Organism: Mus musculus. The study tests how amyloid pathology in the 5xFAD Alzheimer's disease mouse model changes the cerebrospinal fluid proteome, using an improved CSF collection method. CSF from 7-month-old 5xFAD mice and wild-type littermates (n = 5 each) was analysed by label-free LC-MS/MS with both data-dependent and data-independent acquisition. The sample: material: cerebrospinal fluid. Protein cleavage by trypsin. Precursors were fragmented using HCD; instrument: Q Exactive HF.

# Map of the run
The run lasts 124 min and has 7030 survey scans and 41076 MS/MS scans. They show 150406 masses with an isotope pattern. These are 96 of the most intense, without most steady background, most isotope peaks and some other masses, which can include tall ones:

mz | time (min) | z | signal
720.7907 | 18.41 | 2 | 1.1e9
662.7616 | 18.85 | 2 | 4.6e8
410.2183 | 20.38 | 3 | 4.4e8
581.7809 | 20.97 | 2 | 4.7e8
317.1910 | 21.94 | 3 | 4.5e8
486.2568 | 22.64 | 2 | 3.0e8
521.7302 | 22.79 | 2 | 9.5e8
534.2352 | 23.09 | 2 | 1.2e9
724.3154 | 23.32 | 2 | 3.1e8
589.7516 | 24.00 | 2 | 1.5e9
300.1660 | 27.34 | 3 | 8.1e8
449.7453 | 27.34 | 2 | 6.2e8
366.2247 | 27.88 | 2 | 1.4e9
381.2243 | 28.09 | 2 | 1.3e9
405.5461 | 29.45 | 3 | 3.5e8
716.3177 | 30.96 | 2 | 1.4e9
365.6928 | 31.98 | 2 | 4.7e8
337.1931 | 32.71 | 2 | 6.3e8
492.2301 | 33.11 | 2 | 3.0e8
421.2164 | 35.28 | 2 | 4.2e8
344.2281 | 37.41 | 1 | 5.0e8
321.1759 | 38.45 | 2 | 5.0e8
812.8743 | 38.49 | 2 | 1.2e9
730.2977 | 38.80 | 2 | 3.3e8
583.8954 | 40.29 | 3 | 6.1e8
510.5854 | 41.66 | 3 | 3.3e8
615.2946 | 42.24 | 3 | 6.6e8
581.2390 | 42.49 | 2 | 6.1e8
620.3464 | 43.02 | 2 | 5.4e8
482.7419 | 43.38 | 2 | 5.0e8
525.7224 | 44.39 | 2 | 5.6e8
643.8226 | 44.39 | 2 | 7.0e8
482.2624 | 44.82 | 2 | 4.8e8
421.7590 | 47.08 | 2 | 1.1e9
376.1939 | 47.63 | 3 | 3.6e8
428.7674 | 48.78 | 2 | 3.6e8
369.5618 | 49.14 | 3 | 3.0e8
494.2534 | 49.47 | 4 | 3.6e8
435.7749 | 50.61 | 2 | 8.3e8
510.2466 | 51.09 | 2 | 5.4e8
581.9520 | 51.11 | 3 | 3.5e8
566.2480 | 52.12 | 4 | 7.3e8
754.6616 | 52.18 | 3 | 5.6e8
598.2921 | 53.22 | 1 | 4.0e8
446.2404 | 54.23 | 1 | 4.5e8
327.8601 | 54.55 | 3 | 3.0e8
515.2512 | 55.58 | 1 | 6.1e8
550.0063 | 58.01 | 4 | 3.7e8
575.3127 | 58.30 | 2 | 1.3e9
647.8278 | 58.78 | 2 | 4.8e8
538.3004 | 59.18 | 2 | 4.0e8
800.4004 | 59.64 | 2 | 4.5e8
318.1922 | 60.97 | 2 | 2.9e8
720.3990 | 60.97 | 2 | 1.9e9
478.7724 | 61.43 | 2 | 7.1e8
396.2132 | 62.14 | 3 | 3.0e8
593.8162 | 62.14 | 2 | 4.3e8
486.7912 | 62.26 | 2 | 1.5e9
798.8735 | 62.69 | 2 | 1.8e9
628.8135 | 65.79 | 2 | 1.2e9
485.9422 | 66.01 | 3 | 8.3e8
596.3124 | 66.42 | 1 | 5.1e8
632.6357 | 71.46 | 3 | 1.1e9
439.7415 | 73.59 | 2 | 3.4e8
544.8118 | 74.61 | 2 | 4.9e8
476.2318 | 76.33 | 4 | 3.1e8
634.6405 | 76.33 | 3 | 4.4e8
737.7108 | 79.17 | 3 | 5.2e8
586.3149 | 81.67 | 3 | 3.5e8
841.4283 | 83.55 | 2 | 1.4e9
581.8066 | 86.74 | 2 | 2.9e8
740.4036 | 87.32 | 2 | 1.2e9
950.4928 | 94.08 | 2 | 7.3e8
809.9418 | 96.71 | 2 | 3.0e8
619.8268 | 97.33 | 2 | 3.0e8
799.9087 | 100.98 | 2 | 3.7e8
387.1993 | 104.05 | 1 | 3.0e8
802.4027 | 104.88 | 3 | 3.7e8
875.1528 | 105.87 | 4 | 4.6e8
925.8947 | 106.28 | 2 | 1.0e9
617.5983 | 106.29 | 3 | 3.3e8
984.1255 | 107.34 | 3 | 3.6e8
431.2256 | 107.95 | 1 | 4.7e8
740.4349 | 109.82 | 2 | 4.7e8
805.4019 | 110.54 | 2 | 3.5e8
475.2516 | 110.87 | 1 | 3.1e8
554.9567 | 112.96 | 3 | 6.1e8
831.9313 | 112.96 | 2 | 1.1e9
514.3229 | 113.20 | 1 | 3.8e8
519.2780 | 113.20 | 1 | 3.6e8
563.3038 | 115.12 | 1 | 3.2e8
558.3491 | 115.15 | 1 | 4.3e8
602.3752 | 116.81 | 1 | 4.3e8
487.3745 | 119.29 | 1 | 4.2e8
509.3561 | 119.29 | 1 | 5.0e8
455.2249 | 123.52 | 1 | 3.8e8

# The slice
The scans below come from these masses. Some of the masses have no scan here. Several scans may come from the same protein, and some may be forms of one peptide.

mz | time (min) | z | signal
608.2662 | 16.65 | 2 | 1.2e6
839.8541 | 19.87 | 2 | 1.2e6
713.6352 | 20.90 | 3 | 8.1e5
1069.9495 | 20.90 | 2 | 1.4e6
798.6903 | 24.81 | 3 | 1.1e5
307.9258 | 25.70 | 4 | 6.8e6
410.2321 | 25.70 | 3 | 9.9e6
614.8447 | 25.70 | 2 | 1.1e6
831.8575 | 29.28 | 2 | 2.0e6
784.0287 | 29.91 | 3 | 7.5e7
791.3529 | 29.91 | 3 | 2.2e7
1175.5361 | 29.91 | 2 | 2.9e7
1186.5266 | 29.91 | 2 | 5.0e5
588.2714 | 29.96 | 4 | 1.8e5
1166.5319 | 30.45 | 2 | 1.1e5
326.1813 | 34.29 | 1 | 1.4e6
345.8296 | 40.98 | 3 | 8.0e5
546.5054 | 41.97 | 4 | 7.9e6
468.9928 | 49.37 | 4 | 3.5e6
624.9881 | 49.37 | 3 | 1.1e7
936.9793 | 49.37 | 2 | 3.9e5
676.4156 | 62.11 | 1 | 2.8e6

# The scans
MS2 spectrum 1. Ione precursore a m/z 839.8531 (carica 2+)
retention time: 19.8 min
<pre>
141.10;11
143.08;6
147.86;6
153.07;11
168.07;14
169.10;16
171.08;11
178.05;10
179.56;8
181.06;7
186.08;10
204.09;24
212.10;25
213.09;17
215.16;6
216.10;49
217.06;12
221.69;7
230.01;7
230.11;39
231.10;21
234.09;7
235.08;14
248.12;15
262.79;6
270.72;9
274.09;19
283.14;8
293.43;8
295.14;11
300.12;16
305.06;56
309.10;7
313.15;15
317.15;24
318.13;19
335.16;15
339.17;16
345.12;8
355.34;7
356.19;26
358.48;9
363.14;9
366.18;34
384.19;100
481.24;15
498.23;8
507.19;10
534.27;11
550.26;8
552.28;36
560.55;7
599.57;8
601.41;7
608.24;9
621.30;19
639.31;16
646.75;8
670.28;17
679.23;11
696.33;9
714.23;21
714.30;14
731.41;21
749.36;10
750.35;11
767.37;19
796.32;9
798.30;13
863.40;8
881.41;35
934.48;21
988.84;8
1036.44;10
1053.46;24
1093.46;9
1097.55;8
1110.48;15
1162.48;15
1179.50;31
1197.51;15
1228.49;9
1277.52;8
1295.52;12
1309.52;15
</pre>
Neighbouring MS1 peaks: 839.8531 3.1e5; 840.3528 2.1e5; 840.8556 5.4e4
Plausible peptides: {"APNTPASGANGDGSM[Oxidation]SQT": "99%"}
Source protein: Protease 1 (P15636, Achromobacter lyticus), a common contaminant
Explained peaks: 248.12 is y2, 335.16 is y3, 798.30 is y8, 1295.52 is y14, 169.10 is b2, 283.14 is b3, 384.19 is b4, 481.24 is b5, 552.28 is b6, 639.31 is b7, 696.33 is b8, 767.37 is b9, 881.41 is b10, 1053.46 is b12, 1110.48 is b13, 1197.51 is b14, 230.11 is y2-H2O, 231.10 is y2-NH3, 317.15 is y3-H2O, 318.13 is y3-NH3, 608.24 is y6-H2O, 1277.52 is y14-H2O, 366.18 is b4-H2O, 534.27 is b6-H2O, 621.30 is b7-H2O, 749.36 is b9-H2O, 750.35 is b9-NH3, 863.40 is b10-H2O, 1036.44 is b12-NH3, 1093.46 is b13-NH3, 1179.50 is b14-H2O, 141.10 is a2, 356.19 is a4, 212.10 is internal PN, 216.10 is internal NT, 217.06 is internal SM[Oxidation]-H2O, 235.08 is internal SM[Oxidation], 295.14 is internal PNT-H2O, 313.15 is internal PNT, 345.12 is internal M[Oxidation]SQ-H2O, 363.14 is internal M[Oxidation]SQ, 498.23 is internal PASGAN

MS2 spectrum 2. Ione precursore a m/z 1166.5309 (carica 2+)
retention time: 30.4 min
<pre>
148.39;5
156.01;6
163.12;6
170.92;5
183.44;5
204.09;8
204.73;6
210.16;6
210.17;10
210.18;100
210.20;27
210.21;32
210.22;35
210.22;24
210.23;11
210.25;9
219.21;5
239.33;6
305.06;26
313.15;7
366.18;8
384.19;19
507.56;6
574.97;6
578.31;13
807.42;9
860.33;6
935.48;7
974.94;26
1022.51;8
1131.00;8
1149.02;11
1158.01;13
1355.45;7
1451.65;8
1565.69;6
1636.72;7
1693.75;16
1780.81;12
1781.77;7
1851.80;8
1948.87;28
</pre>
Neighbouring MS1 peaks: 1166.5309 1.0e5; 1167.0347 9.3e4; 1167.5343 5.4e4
Relative to scan 1, the neutral mass is about 653.36 Da heavier. Shared peaks include that scan's b4. Shifted by that mass: that scan's y8 to 1451.65 (y15 here), y14 to 1948.87 (y21 here).
Plausible peptides: {"APNTPASGANGD[Dehydrated]GSMSQTQSGSTVK": "55%", "APNTPASGANGDGS[Dehydrated]MSQTQSGSTVK": "30%"}
Source protein: Protease 1 (P15636, Achromobacter lyticus), a common contaminant
Explained peaks, assuming the first: 578.31 is y6, 807.42 is y8, 935.48 is y9, 1022.51 is y10, 1451.65 is y15, 1565.69 is y16, 1636.72 is y17, 1693.75 is y18, 1780.81 is y19, 1851.80 is y20, 1948.87 is y21, 974.94 is y21++, 1131.00 is y24++, 384.19 is b4, 366.18 is b4-H2O, 1158.01 is parent-NH3++, 313.15 is internal PNT

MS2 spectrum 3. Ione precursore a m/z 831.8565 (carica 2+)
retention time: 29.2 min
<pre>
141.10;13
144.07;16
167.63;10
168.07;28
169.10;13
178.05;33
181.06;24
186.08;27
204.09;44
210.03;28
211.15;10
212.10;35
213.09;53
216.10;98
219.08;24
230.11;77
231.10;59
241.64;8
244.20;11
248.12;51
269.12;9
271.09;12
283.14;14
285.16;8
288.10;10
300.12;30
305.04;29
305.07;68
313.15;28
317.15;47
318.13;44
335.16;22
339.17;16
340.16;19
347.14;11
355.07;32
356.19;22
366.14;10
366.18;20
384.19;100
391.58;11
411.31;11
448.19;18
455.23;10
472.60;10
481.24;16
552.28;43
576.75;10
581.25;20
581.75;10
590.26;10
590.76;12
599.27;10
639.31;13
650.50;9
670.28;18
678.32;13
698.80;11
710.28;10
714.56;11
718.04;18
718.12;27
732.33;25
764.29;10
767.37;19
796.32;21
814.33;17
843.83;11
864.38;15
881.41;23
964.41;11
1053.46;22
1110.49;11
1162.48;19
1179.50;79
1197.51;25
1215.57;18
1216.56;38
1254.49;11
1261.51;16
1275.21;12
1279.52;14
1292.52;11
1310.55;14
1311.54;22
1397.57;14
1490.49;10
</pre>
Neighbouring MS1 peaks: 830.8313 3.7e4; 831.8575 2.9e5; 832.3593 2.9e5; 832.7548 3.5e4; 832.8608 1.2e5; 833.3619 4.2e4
Relative to scan 1, this peptide measures about 15.99 Da lighter. Recurring here: that scan's b7, b9, b10, b12, b13, b14, y2 and y3. Moved by the same mass: that scan's y14 to 1279.52.
Plausible peptides: {"APNTPASGANGDGSMSQT": "99%"}
Source protein: Protease 1 (P15636, Achromobacter lyticus), a common contaminant
Explained peaks: 248.12 is y2, 335.16 is y3, 1279.52 is y14, 169.10 is b2, 283.14 is b3, 384.19 is b4, 481.24 is b5, 552.28 is b6, 639.31 is b7, 767.37 is b9, 881.41 is b10, 1053.46 is b12, 1110.49 is b13, 1197.51 is b14, 230.11 is y2-H2O, 231.10 is y2-NH3, 317.15 is y3-H2O, 318.13 is y3-NH3, 448.19 is y4-H2O, 764.29 is y8-H2O, 1261.51 is y14-H2O, 366.18 is b4-H2O, 678.32 is b8-H2O, 864.38 is b10-NH3, 1179.50 is b14-H2O, 1310.55 is b15-H2O, 1311.54 is b15-NH3, 1397.57 is b16-H2O, 141.10 is a2, 356.19 is a4, 212.10 is internal PN, 216.10 is internal NT, 219.08 is internal SM, 313.15 is internal PNT, 347.14 is internal MSQ

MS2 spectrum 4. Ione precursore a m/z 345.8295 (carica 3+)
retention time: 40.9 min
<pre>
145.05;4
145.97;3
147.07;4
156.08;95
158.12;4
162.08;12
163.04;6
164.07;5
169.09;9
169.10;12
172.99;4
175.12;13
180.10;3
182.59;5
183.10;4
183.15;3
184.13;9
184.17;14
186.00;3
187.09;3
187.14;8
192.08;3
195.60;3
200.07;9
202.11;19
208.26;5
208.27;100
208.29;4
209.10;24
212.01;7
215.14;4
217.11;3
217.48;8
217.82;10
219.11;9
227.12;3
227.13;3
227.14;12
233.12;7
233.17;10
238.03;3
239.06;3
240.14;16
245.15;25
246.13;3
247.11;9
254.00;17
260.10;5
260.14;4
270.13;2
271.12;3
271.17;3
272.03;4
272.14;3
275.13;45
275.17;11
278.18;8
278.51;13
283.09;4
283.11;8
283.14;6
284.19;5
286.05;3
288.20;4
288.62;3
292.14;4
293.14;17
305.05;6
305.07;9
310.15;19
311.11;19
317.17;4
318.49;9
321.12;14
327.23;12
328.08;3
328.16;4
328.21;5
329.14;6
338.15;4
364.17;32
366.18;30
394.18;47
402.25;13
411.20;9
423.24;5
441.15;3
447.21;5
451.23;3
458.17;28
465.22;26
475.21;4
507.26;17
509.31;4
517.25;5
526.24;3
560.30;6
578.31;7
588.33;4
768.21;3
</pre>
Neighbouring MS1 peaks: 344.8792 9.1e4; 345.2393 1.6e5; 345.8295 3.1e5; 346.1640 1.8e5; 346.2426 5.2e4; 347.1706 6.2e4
Plausible peptides: {"M[Oxidation]YFLTAHH": "99%"}
Source protein: Protease 1 (P15636, Achromobacter lyticus), a common contaminant
Explained peaks: 156.08 is y1, 293.14 is y2, 147.07 is y2++, 364.17 is y3, 182.59 is y3++, 465.22 is y4, 233.12 is y4++, 578.31 is y5, 311.11 is b2, 458.17 is b3, 275.13 is y2-H2O, 447.21 is y4-H2O, 560.30 is y5-H2O, 247.11 is b2-CH4SO, 394.18 is b3-CH4SO, 507.26 is b4-CH4SO, 283.11 is a2, 292.14 is internal TAH-H2O, 310.15 is internal TAH, 423.24 is internal LTAH

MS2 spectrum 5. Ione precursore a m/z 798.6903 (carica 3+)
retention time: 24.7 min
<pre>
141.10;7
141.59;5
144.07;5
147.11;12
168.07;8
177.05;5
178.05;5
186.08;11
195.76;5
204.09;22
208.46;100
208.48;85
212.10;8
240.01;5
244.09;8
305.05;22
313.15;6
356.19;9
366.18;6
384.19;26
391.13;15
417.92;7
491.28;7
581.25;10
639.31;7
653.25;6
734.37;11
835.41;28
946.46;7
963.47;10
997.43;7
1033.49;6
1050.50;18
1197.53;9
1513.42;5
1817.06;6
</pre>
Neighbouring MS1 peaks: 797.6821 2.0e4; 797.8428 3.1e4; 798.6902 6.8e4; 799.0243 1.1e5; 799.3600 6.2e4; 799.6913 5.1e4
Plausible peptides: {"APNTPASGANGDGSM[Oxidation]SQTQS[Formyl]GSTVK": "35%"}
Source protein: Protease 1 (P15636, Achromobacter lyticus), a common contaminant, if the peptide is right
Explained peaks: 147.11 is y1, 491.28 is y5, 734.37 is y7, 835.41 is y8, 963.47 is y9, 1050.50 is y10, 384.19 is b4, 639.31 is b7, 997.43 is y21-NH3++, 366.18 is b4-H2O, 141.10 is a2, 356.19 is a4, 1197.53 is parent++, 313.15 is internal PNT

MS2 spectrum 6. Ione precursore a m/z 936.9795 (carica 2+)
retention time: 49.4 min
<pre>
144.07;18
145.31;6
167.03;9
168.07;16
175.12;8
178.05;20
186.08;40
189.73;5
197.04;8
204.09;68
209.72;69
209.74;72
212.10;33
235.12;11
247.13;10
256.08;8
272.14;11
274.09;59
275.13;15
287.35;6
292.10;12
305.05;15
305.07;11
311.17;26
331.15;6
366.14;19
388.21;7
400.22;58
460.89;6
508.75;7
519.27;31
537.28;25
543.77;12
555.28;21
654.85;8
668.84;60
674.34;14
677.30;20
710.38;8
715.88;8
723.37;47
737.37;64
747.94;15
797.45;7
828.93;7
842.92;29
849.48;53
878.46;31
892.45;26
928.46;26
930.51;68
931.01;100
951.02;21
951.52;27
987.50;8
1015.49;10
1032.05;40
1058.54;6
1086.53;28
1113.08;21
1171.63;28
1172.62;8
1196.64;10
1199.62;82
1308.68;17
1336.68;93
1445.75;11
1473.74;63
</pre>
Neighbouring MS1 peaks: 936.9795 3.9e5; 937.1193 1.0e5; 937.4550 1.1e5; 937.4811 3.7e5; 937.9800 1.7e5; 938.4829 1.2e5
Plausible peptides: {"RDQNYPGAIAIHHPNVA": "98%"}
Source protein: Protease 1 (P15636, Achromobacter lyticus), a common contaminant
Explained peaks: 400.22 is y4, 537.28 is y5, 674.34 is y6, 272.14 is b2, 677.30 is b5, 1015.49 is b9, 1086.53 is b10, 543.77 is b10++, 1199.62 is b11, 1336.68 is b12, 668.84 is b12++, 1473.74 is b13, 737.37 is b13++, 842.92 is b15++, 892.45 is b16++, 987.50 is a9, 1058.54 is a10, 1171.63 is a11, 1308.68 is a12, 1445.75 is a13, 928.46 is parent-NH3++, 311.17 is internal PNV, 388.21 is internal IHH

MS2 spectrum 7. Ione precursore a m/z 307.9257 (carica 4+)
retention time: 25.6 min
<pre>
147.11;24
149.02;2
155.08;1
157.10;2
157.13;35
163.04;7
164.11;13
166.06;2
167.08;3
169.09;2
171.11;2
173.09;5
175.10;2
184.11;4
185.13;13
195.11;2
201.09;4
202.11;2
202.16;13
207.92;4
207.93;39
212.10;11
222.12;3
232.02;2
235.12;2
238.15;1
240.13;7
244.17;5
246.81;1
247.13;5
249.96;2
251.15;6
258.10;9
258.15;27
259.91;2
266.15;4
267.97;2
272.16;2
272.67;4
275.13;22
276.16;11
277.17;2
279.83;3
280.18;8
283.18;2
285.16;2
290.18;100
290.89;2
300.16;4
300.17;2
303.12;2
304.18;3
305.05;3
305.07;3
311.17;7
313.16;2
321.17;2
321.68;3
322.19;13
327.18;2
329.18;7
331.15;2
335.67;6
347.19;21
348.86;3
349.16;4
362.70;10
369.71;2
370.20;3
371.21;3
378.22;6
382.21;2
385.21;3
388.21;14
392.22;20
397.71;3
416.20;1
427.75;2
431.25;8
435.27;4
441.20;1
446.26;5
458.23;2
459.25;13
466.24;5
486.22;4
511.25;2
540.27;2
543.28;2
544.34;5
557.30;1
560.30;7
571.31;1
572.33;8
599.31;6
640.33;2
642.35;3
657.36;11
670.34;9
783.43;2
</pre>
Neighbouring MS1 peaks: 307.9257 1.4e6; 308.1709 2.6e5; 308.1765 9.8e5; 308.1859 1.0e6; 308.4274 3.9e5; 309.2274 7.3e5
Plausible peptides: {"IAIHHPNVAEK": "99%"}
Source protein: Protease 1 (P15636, Achromobacter lyticus), a common contaminant
Explained peaks: 147.11 is y1, 276.16 is y2, 347.19 is y3, 446.26 is y4, 560.30 is y5, 657.36 is y6, 329.18 is y6++, 397.71 is y7++, 466.24 is y8++, 348.86 is y9+++, 185.13 is b2, 435.27 is b4, 572.33 is b5, 783.43 is b7, 392.22 is b7++, 258.15 is y2-H2O, 543.28 is y5-NH3, 640.33 is y6-NH3, 157.13 is a2, 544.34 is a5, 285.16 is internal NVA, 300.16 is internal VAE, 311.17 is internal PNV, 322.19 is internal AIH, 349.16 is internal HPN, 382.21 is internal PNVA, 388.21 is internal IHH, 459.25 is internal AIHH, 486.22 is internal HHPN, 511.25 is internal PNVAE

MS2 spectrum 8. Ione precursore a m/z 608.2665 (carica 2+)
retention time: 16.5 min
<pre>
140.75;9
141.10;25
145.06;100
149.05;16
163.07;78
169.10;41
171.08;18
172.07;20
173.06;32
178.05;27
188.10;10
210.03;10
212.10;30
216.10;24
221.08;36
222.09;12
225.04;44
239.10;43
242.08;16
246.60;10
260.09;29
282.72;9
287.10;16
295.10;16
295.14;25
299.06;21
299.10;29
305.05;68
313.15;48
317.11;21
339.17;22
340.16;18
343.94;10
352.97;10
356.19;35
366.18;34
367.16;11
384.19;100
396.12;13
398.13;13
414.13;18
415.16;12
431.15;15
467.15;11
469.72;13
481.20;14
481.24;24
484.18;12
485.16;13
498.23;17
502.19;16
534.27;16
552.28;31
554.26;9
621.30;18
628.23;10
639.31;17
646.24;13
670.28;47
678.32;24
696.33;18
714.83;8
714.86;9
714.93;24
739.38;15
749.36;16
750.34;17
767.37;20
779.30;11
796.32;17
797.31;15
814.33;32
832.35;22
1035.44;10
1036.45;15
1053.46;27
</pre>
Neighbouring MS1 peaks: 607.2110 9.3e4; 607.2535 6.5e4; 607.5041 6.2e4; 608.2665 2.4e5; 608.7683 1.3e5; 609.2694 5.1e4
Relative to scan 3, the neutral mass is about 447.18 Da lighter. Shared peaks include scan 3's b2, b4, b5, b6, b7, b9 and b12. Shifted by that mass: that scan's y14 to 832.35 (y10 here).
Plausible peptides: {"APNTPASGANGDGS": "99%"}
Source protein: Protease 1 (P15636, Achromobacter lyticus), a common contaminant
Explained peaks: 163.07 is y2, 832.35 is y10, 169.10 is b2, 384.19 is b4, 481.24 is b5, 552.28 is b6, 639.31 is b7, 696.33 is b8, 767.37 is b9, 1053.46 is b12, 145.06 is y2-H2O, 260.09 is y3-H2O, 317.11 is y4-H2O, 431.15 is y5-H2O, 502.19 is y6-H2O, 646.24 is y8-H2O, 814.33 is y10-H2O, 366.18 is b4-H2O, 367.16 is b4-NH3, 534.27 is b6-H2O, 621.30 is b7-H2O, 678.32 is b8-H2O, 749.36 is b9-H2O, 750.34 is b9-NH3, 141.10 is a2, 356.19 is a4, 739.38 is a9, 172.07 is internal NG, 173.06 is internal GD, 188.10 is internal NT-CO, 212.10 is internal PN, 216.10 is internal NT, 287.10 is internal NGD, 295.14 is internal PNT-H2O, 313.15 is internal PNT, 498.23 is internal PASGAN

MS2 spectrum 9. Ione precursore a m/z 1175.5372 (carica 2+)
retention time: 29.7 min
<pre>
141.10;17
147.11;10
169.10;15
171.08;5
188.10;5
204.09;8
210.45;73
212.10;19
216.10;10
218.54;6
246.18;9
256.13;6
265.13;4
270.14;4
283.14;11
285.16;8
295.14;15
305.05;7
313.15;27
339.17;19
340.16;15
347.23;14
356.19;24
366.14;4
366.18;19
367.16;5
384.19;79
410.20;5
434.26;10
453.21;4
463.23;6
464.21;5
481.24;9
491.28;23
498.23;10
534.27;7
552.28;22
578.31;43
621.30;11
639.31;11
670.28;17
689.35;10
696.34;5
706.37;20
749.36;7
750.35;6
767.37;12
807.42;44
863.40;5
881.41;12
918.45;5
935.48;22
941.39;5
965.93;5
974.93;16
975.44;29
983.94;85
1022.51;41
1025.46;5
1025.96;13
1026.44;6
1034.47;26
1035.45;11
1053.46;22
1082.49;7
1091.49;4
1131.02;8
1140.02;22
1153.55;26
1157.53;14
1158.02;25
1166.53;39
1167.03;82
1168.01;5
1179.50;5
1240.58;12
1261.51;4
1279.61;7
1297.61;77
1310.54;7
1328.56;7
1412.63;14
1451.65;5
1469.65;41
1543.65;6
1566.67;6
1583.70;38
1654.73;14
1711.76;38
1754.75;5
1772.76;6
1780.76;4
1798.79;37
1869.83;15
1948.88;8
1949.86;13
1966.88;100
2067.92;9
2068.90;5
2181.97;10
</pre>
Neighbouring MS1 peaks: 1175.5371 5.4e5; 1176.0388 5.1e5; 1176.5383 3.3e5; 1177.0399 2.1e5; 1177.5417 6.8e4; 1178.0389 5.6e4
Compared with scan 3, this peptide measures about 687.36 Da heavier. The peaks in common include that scan's b3, b4, b5, b6, b7, b9, b10 and b12. Shifted by that mass: that scan's y2 to 935.48 (y9 here), y3 to 1022.51 (y10 here), y14 to 1966.88 (y21 here).
Plausible peptides: {"APNTPASGANGDGSMSQTQSGSTVK": "99%"}
Source protein: Protease 1 (P15636, Achromobacter lyticus), a common contaminant
Explained peaks: 147.11 is y1, 246.18 is y2, 347.23 is y3, 434.26 is y4, 491.28 is y5, 578.31 is y6, 706.37 is y7, 807.42 is y8, 935.48 is y9, 1022.51 is y10, 1153.55 is y11, 1240.58 is y12, 1297.61 is y13, 1412.63 is y14, 1469.65 is y15, 1583.70 is y16, 1654.73 is y17, 1711.76 is y18, 1798.79 is y19, 1869.83 is y20, 1966.88 is y21, 983.94 is y21++, 2067.92 is y22, 1034.47 is y22++, 2181.97 is y23, 1091.49 is y23++, 1140.02 is y24++, 169.10 is b2, 283.14 is b3, 384.19 is b4, 481.24 is b5, 552.28 is b6, 639.31 is b7, 696.34 is b8, 767.37 is b9, 881.41 is b10, 1053.46 is b12, 1328.56 is b15, 1543.65 is b17, 1772.76 is b19, 689.35 is y7-NH3, 918.45 is y9-NH3, 1279.61 is y13-H2O, 1451.65 is y15-H2O, 1566.67 is y16-NH3, 1948.88 is y21-H2O, 1949.86 is y21-NH3, 974.93 is y21-H2O++, 975.44 is y21-NH3++, 1025.46 is y22-H2O++, 1025.96 is y22-NH3++, 1082.49 is y23-H2O++, 1131.02 is y24-H2O++, 265.13 is b3-H2O, 366.18 is b4-H2O, 367.16 is b4-NH3, 463.23 is b5-H2O, 464.21 is b5-NH3, 534.27 is b6-H2O, 621.30 is b7-H2O, 749.36 is b9-H2O, 750.35 is b9-NH3, 863.40 is b10-H2O, 1035.45 is b12-H2O, 1179.50 is b14-H2O, 1310.54 is b15-H2O, 1754.75 is b19-H2O, 141.10 is a2, 356.19 is a4, 1166.53 is parent-H2O++, 1167.03 is parent-NH3++, 188.10 is internal NT-CO, 212.10 is internal PN, 216.10 is internal NT, 256.13 is internal PAS, 270.14 is internal TPA, 295.14 is internal PNT-H2O, 313.15 is internal PNT, 410.20 is internal PNTP, 498.23 is internal PASGAN

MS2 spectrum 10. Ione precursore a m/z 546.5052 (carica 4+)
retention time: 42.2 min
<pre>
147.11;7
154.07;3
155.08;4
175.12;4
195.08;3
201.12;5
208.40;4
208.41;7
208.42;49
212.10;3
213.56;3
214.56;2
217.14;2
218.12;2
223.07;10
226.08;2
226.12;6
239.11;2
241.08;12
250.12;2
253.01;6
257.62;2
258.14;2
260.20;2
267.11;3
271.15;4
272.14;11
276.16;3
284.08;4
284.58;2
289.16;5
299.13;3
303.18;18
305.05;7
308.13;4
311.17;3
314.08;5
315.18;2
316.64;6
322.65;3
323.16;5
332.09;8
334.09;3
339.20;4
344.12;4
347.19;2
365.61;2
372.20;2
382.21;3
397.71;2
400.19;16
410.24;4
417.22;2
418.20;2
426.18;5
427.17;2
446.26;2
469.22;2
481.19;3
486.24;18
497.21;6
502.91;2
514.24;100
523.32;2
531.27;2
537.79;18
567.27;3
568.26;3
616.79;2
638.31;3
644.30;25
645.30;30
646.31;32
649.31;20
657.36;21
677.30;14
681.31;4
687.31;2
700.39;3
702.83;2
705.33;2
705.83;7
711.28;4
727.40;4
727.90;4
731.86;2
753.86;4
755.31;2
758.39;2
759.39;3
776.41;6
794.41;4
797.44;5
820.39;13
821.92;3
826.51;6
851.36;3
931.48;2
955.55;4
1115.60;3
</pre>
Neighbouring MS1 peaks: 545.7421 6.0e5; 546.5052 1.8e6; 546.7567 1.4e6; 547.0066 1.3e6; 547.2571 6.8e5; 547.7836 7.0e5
Plausible peptides: none found

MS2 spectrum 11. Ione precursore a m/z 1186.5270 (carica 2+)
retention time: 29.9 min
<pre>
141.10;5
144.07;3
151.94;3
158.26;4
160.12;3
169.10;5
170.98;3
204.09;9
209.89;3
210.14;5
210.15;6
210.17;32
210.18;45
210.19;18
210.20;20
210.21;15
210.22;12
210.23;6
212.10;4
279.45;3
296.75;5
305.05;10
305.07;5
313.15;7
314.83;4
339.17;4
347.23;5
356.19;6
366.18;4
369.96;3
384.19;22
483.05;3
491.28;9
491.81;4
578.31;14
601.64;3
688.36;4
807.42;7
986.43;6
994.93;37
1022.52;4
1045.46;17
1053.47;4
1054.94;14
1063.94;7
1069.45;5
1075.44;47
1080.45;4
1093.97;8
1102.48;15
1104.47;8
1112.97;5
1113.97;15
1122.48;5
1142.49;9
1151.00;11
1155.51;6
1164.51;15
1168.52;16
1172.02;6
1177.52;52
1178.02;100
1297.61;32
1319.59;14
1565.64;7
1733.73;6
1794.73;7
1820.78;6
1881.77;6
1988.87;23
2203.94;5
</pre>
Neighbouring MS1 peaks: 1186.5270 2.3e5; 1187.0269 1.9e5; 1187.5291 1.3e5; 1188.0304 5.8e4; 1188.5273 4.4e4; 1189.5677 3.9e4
Against scan 9, this peptide measures about 21.98 Da heavier. The peaks in common include that scan's b2, b4, y3, y5, y6, y8, y10 and y13. Shifted by that mass: scan 9's b12 to 1075.44, b17 to 1565.64, b19 to 1794.73, y18 to 1733.73, y19 to 1820.78.
Plausible peptides: {"APNTPASGANGDGSMSQTQSGSTVK plus a sodium ion in place of a proton (+21.982 Da), site not determined": "90%"}
Source protein: Protease 1 (P15636, Achromobacter lyticus), a common contaminant
Explained peaks: 347.23 is y3, 491.28 is y5, 578.31 is y6, 807.42 is y8, 1022.52 is y10, 1297.61 is y13, 1733.73 is y18, 1820.78 is y19, 1988.87 is y21, 994.93 is y21++, 1045.46 is y22++, 2203.94 is y23, 1102.48 is y23++, 1151.00 is y24++, 169.10 is b2, 384.19 is b4, 1075.44 is b12, 1565.64 is b17, 1794.73 is b19, 1881.77 is b20, 688.36 is y7-H2O, 986.43 is y21-NH3++, 1093.97 is y23-NH3++, 1142.49 is y24-NH3++, 366.18 is b4-H2O, 141.10 is a2, 356.19 is a4, 1177.52 is parent-H2O++, 1178.02 is parent-NH3++, 212.10 is internal PN, 313.15 is internal PNT

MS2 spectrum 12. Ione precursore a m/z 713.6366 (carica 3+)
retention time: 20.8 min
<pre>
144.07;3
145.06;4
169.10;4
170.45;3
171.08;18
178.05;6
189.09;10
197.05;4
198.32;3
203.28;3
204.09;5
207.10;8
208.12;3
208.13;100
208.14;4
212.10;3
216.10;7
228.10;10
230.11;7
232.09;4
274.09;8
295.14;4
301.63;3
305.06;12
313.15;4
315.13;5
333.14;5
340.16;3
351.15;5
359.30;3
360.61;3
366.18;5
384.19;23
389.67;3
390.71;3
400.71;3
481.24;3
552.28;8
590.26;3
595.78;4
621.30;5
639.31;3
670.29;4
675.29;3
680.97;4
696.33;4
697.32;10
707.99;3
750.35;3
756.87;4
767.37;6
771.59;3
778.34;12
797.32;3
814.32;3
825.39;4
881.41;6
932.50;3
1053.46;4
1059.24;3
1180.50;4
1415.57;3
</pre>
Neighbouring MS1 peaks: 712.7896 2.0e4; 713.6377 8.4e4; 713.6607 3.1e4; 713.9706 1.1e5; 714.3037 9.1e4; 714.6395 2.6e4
Relative to scan 1, this peptide measures about 460.20 Da heavier. Shared peaks include scan 1's b4, b5, b6, b7, b8, b9, b10 and b12.
Plausible peptides: {"APNTPASGANGDGSM[Oxidation]SQTQSGST": "99%"}
Source protein: Protease 1 (P15636, Achromobacter lyticus), a common contaminant
Explained peaks: 207.10 is y2, 351.15 is y4, 169.10 is b2, 384.19 is b4, 481.24 is b5, 552.28 is b6, 639.31 is b7, 696.33 is b8, 767.37 is b9, 881.41 is b10, 1053.46 is b12, 189.09 is y2-H2O, 333.14 is y4-H2O, 366.18 is b4-H2O, 621.30 is b7-H2O, 750.35 is b9-NH3, 216.10 is internal ASG, 232.09 is internal SGS, 295.14 is internal PNT-H2O, 313.15 is internal PNT

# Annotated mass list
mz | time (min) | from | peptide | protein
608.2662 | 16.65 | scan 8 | APNTPASGANGDGS | Protease 1 (P15636) of Achromobacter lyticus, a contaminant
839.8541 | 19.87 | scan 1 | APNTPASGANGDGSM[Oxidation]SQT | Protease 1 (P15636) of Achromobacter lyticus, a contaminant
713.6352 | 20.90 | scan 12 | APNTPASGANGDGSM[Oxidation]SQTQSGST | Protease 1 (P15636) of Achromobacter lyticus, a contaminant
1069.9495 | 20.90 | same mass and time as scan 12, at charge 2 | APNTPASGANGDGSM[Oxidation]SQTQSGST | Protease 1 (P15636) of Achromobacter lyticus, a contaminant
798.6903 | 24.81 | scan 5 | APNTPASGANGDGSM[Oxidation]SQTQS[Formyl]GSTVK (only a guess) | Protease 1 (P15636) of Achromobacter lyticus, a contaminant, if the peptide is right
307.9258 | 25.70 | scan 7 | IAIHHPNVAEK | Protease 1 (P15636) of Achromobacter lyticus, a contaminant
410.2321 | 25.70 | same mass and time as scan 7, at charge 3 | IAIHHPNVAEK | Protease 1 (P15636) of Achromobacter lyticus, a contaminant
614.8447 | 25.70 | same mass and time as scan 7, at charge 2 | IAIHHPNVAEK | Protease 1 (P15636) of Achromobacter lyticus, a contaminant
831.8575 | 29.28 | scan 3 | APNTPASGANGDGSMSQT | Protease 1 (P15636) of Achromobacter lyticus, a contaminant
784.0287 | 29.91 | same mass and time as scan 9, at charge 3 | APNTPASGANGDGSMSQTQSGSTVK | Protease 1 (P15636) of Achromobacter lyticus, a contaminant
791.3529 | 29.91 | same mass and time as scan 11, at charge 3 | APNTPASGANGDGSMSQTQSGSTVK, carrying a sodium ion in place of a proton (+21.982 Da) at an undetermined site | Protease 1 (P15636) of Achromobacter lyticus, a contaminant
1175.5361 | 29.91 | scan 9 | APNTPASGANGDGSMSQTQSGSTVK | Protease 1 (P15636) of Achromobacter lyticus, a contaminant
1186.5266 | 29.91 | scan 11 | APNTPASGANGDGSMSQTQSGSTVK, carrying a sodium ion in place of a proton (+21.982 Da) at an undetermined site | Protease 1 (P15636) of Achromobacter lyticus, a contaminant
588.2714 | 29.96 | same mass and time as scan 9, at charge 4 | APNTPASGANGDGSMSQTQSGSTVK | Protease 1 (P15636) of Achromobacter lyticus, a contaminant
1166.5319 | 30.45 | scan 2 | APNTPASGANGD[Dehydrated]GSMSQTQSGSTVK (site uncertain) | Protease 1 (P15636) of Achromobacter lyticus, a contaminant
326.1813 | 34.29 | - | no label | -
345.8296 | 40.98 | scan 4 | M[Oxidation]YFLTAHH | Protease 1 (P15636) of Achromobacter lyticus, a contaminant
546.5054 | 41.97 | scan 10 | no label | -
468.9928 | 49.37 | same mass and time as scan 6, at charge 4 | RDQNYPGAIAIHHPNVA | Protease 1 (P15636) of Achromobacter lyticus, a contaminant
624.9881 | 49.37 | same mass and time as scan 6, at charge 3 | RDQNYPGAIAIHHPNVA | Protease 1 (P15636) of Achromobacter lyticus, a contaminant
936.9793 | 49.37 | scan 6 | RDQNYPGAIAIHHPNVA | Protease 1 (P15636) of Achromobacter lyticus, a contaminant
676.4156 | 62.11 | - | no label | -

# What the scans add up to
- Scans 1, 2, 3, 4, 6, 7, 8, 9, 11 and 12: 7 peptides of Protease 1 (P15636, Achromobacter lyticus), a common contaminant. These scans cover residues 255-262, 287-311 and 342-360 of its 653 residues. Scan 5 may belong here too.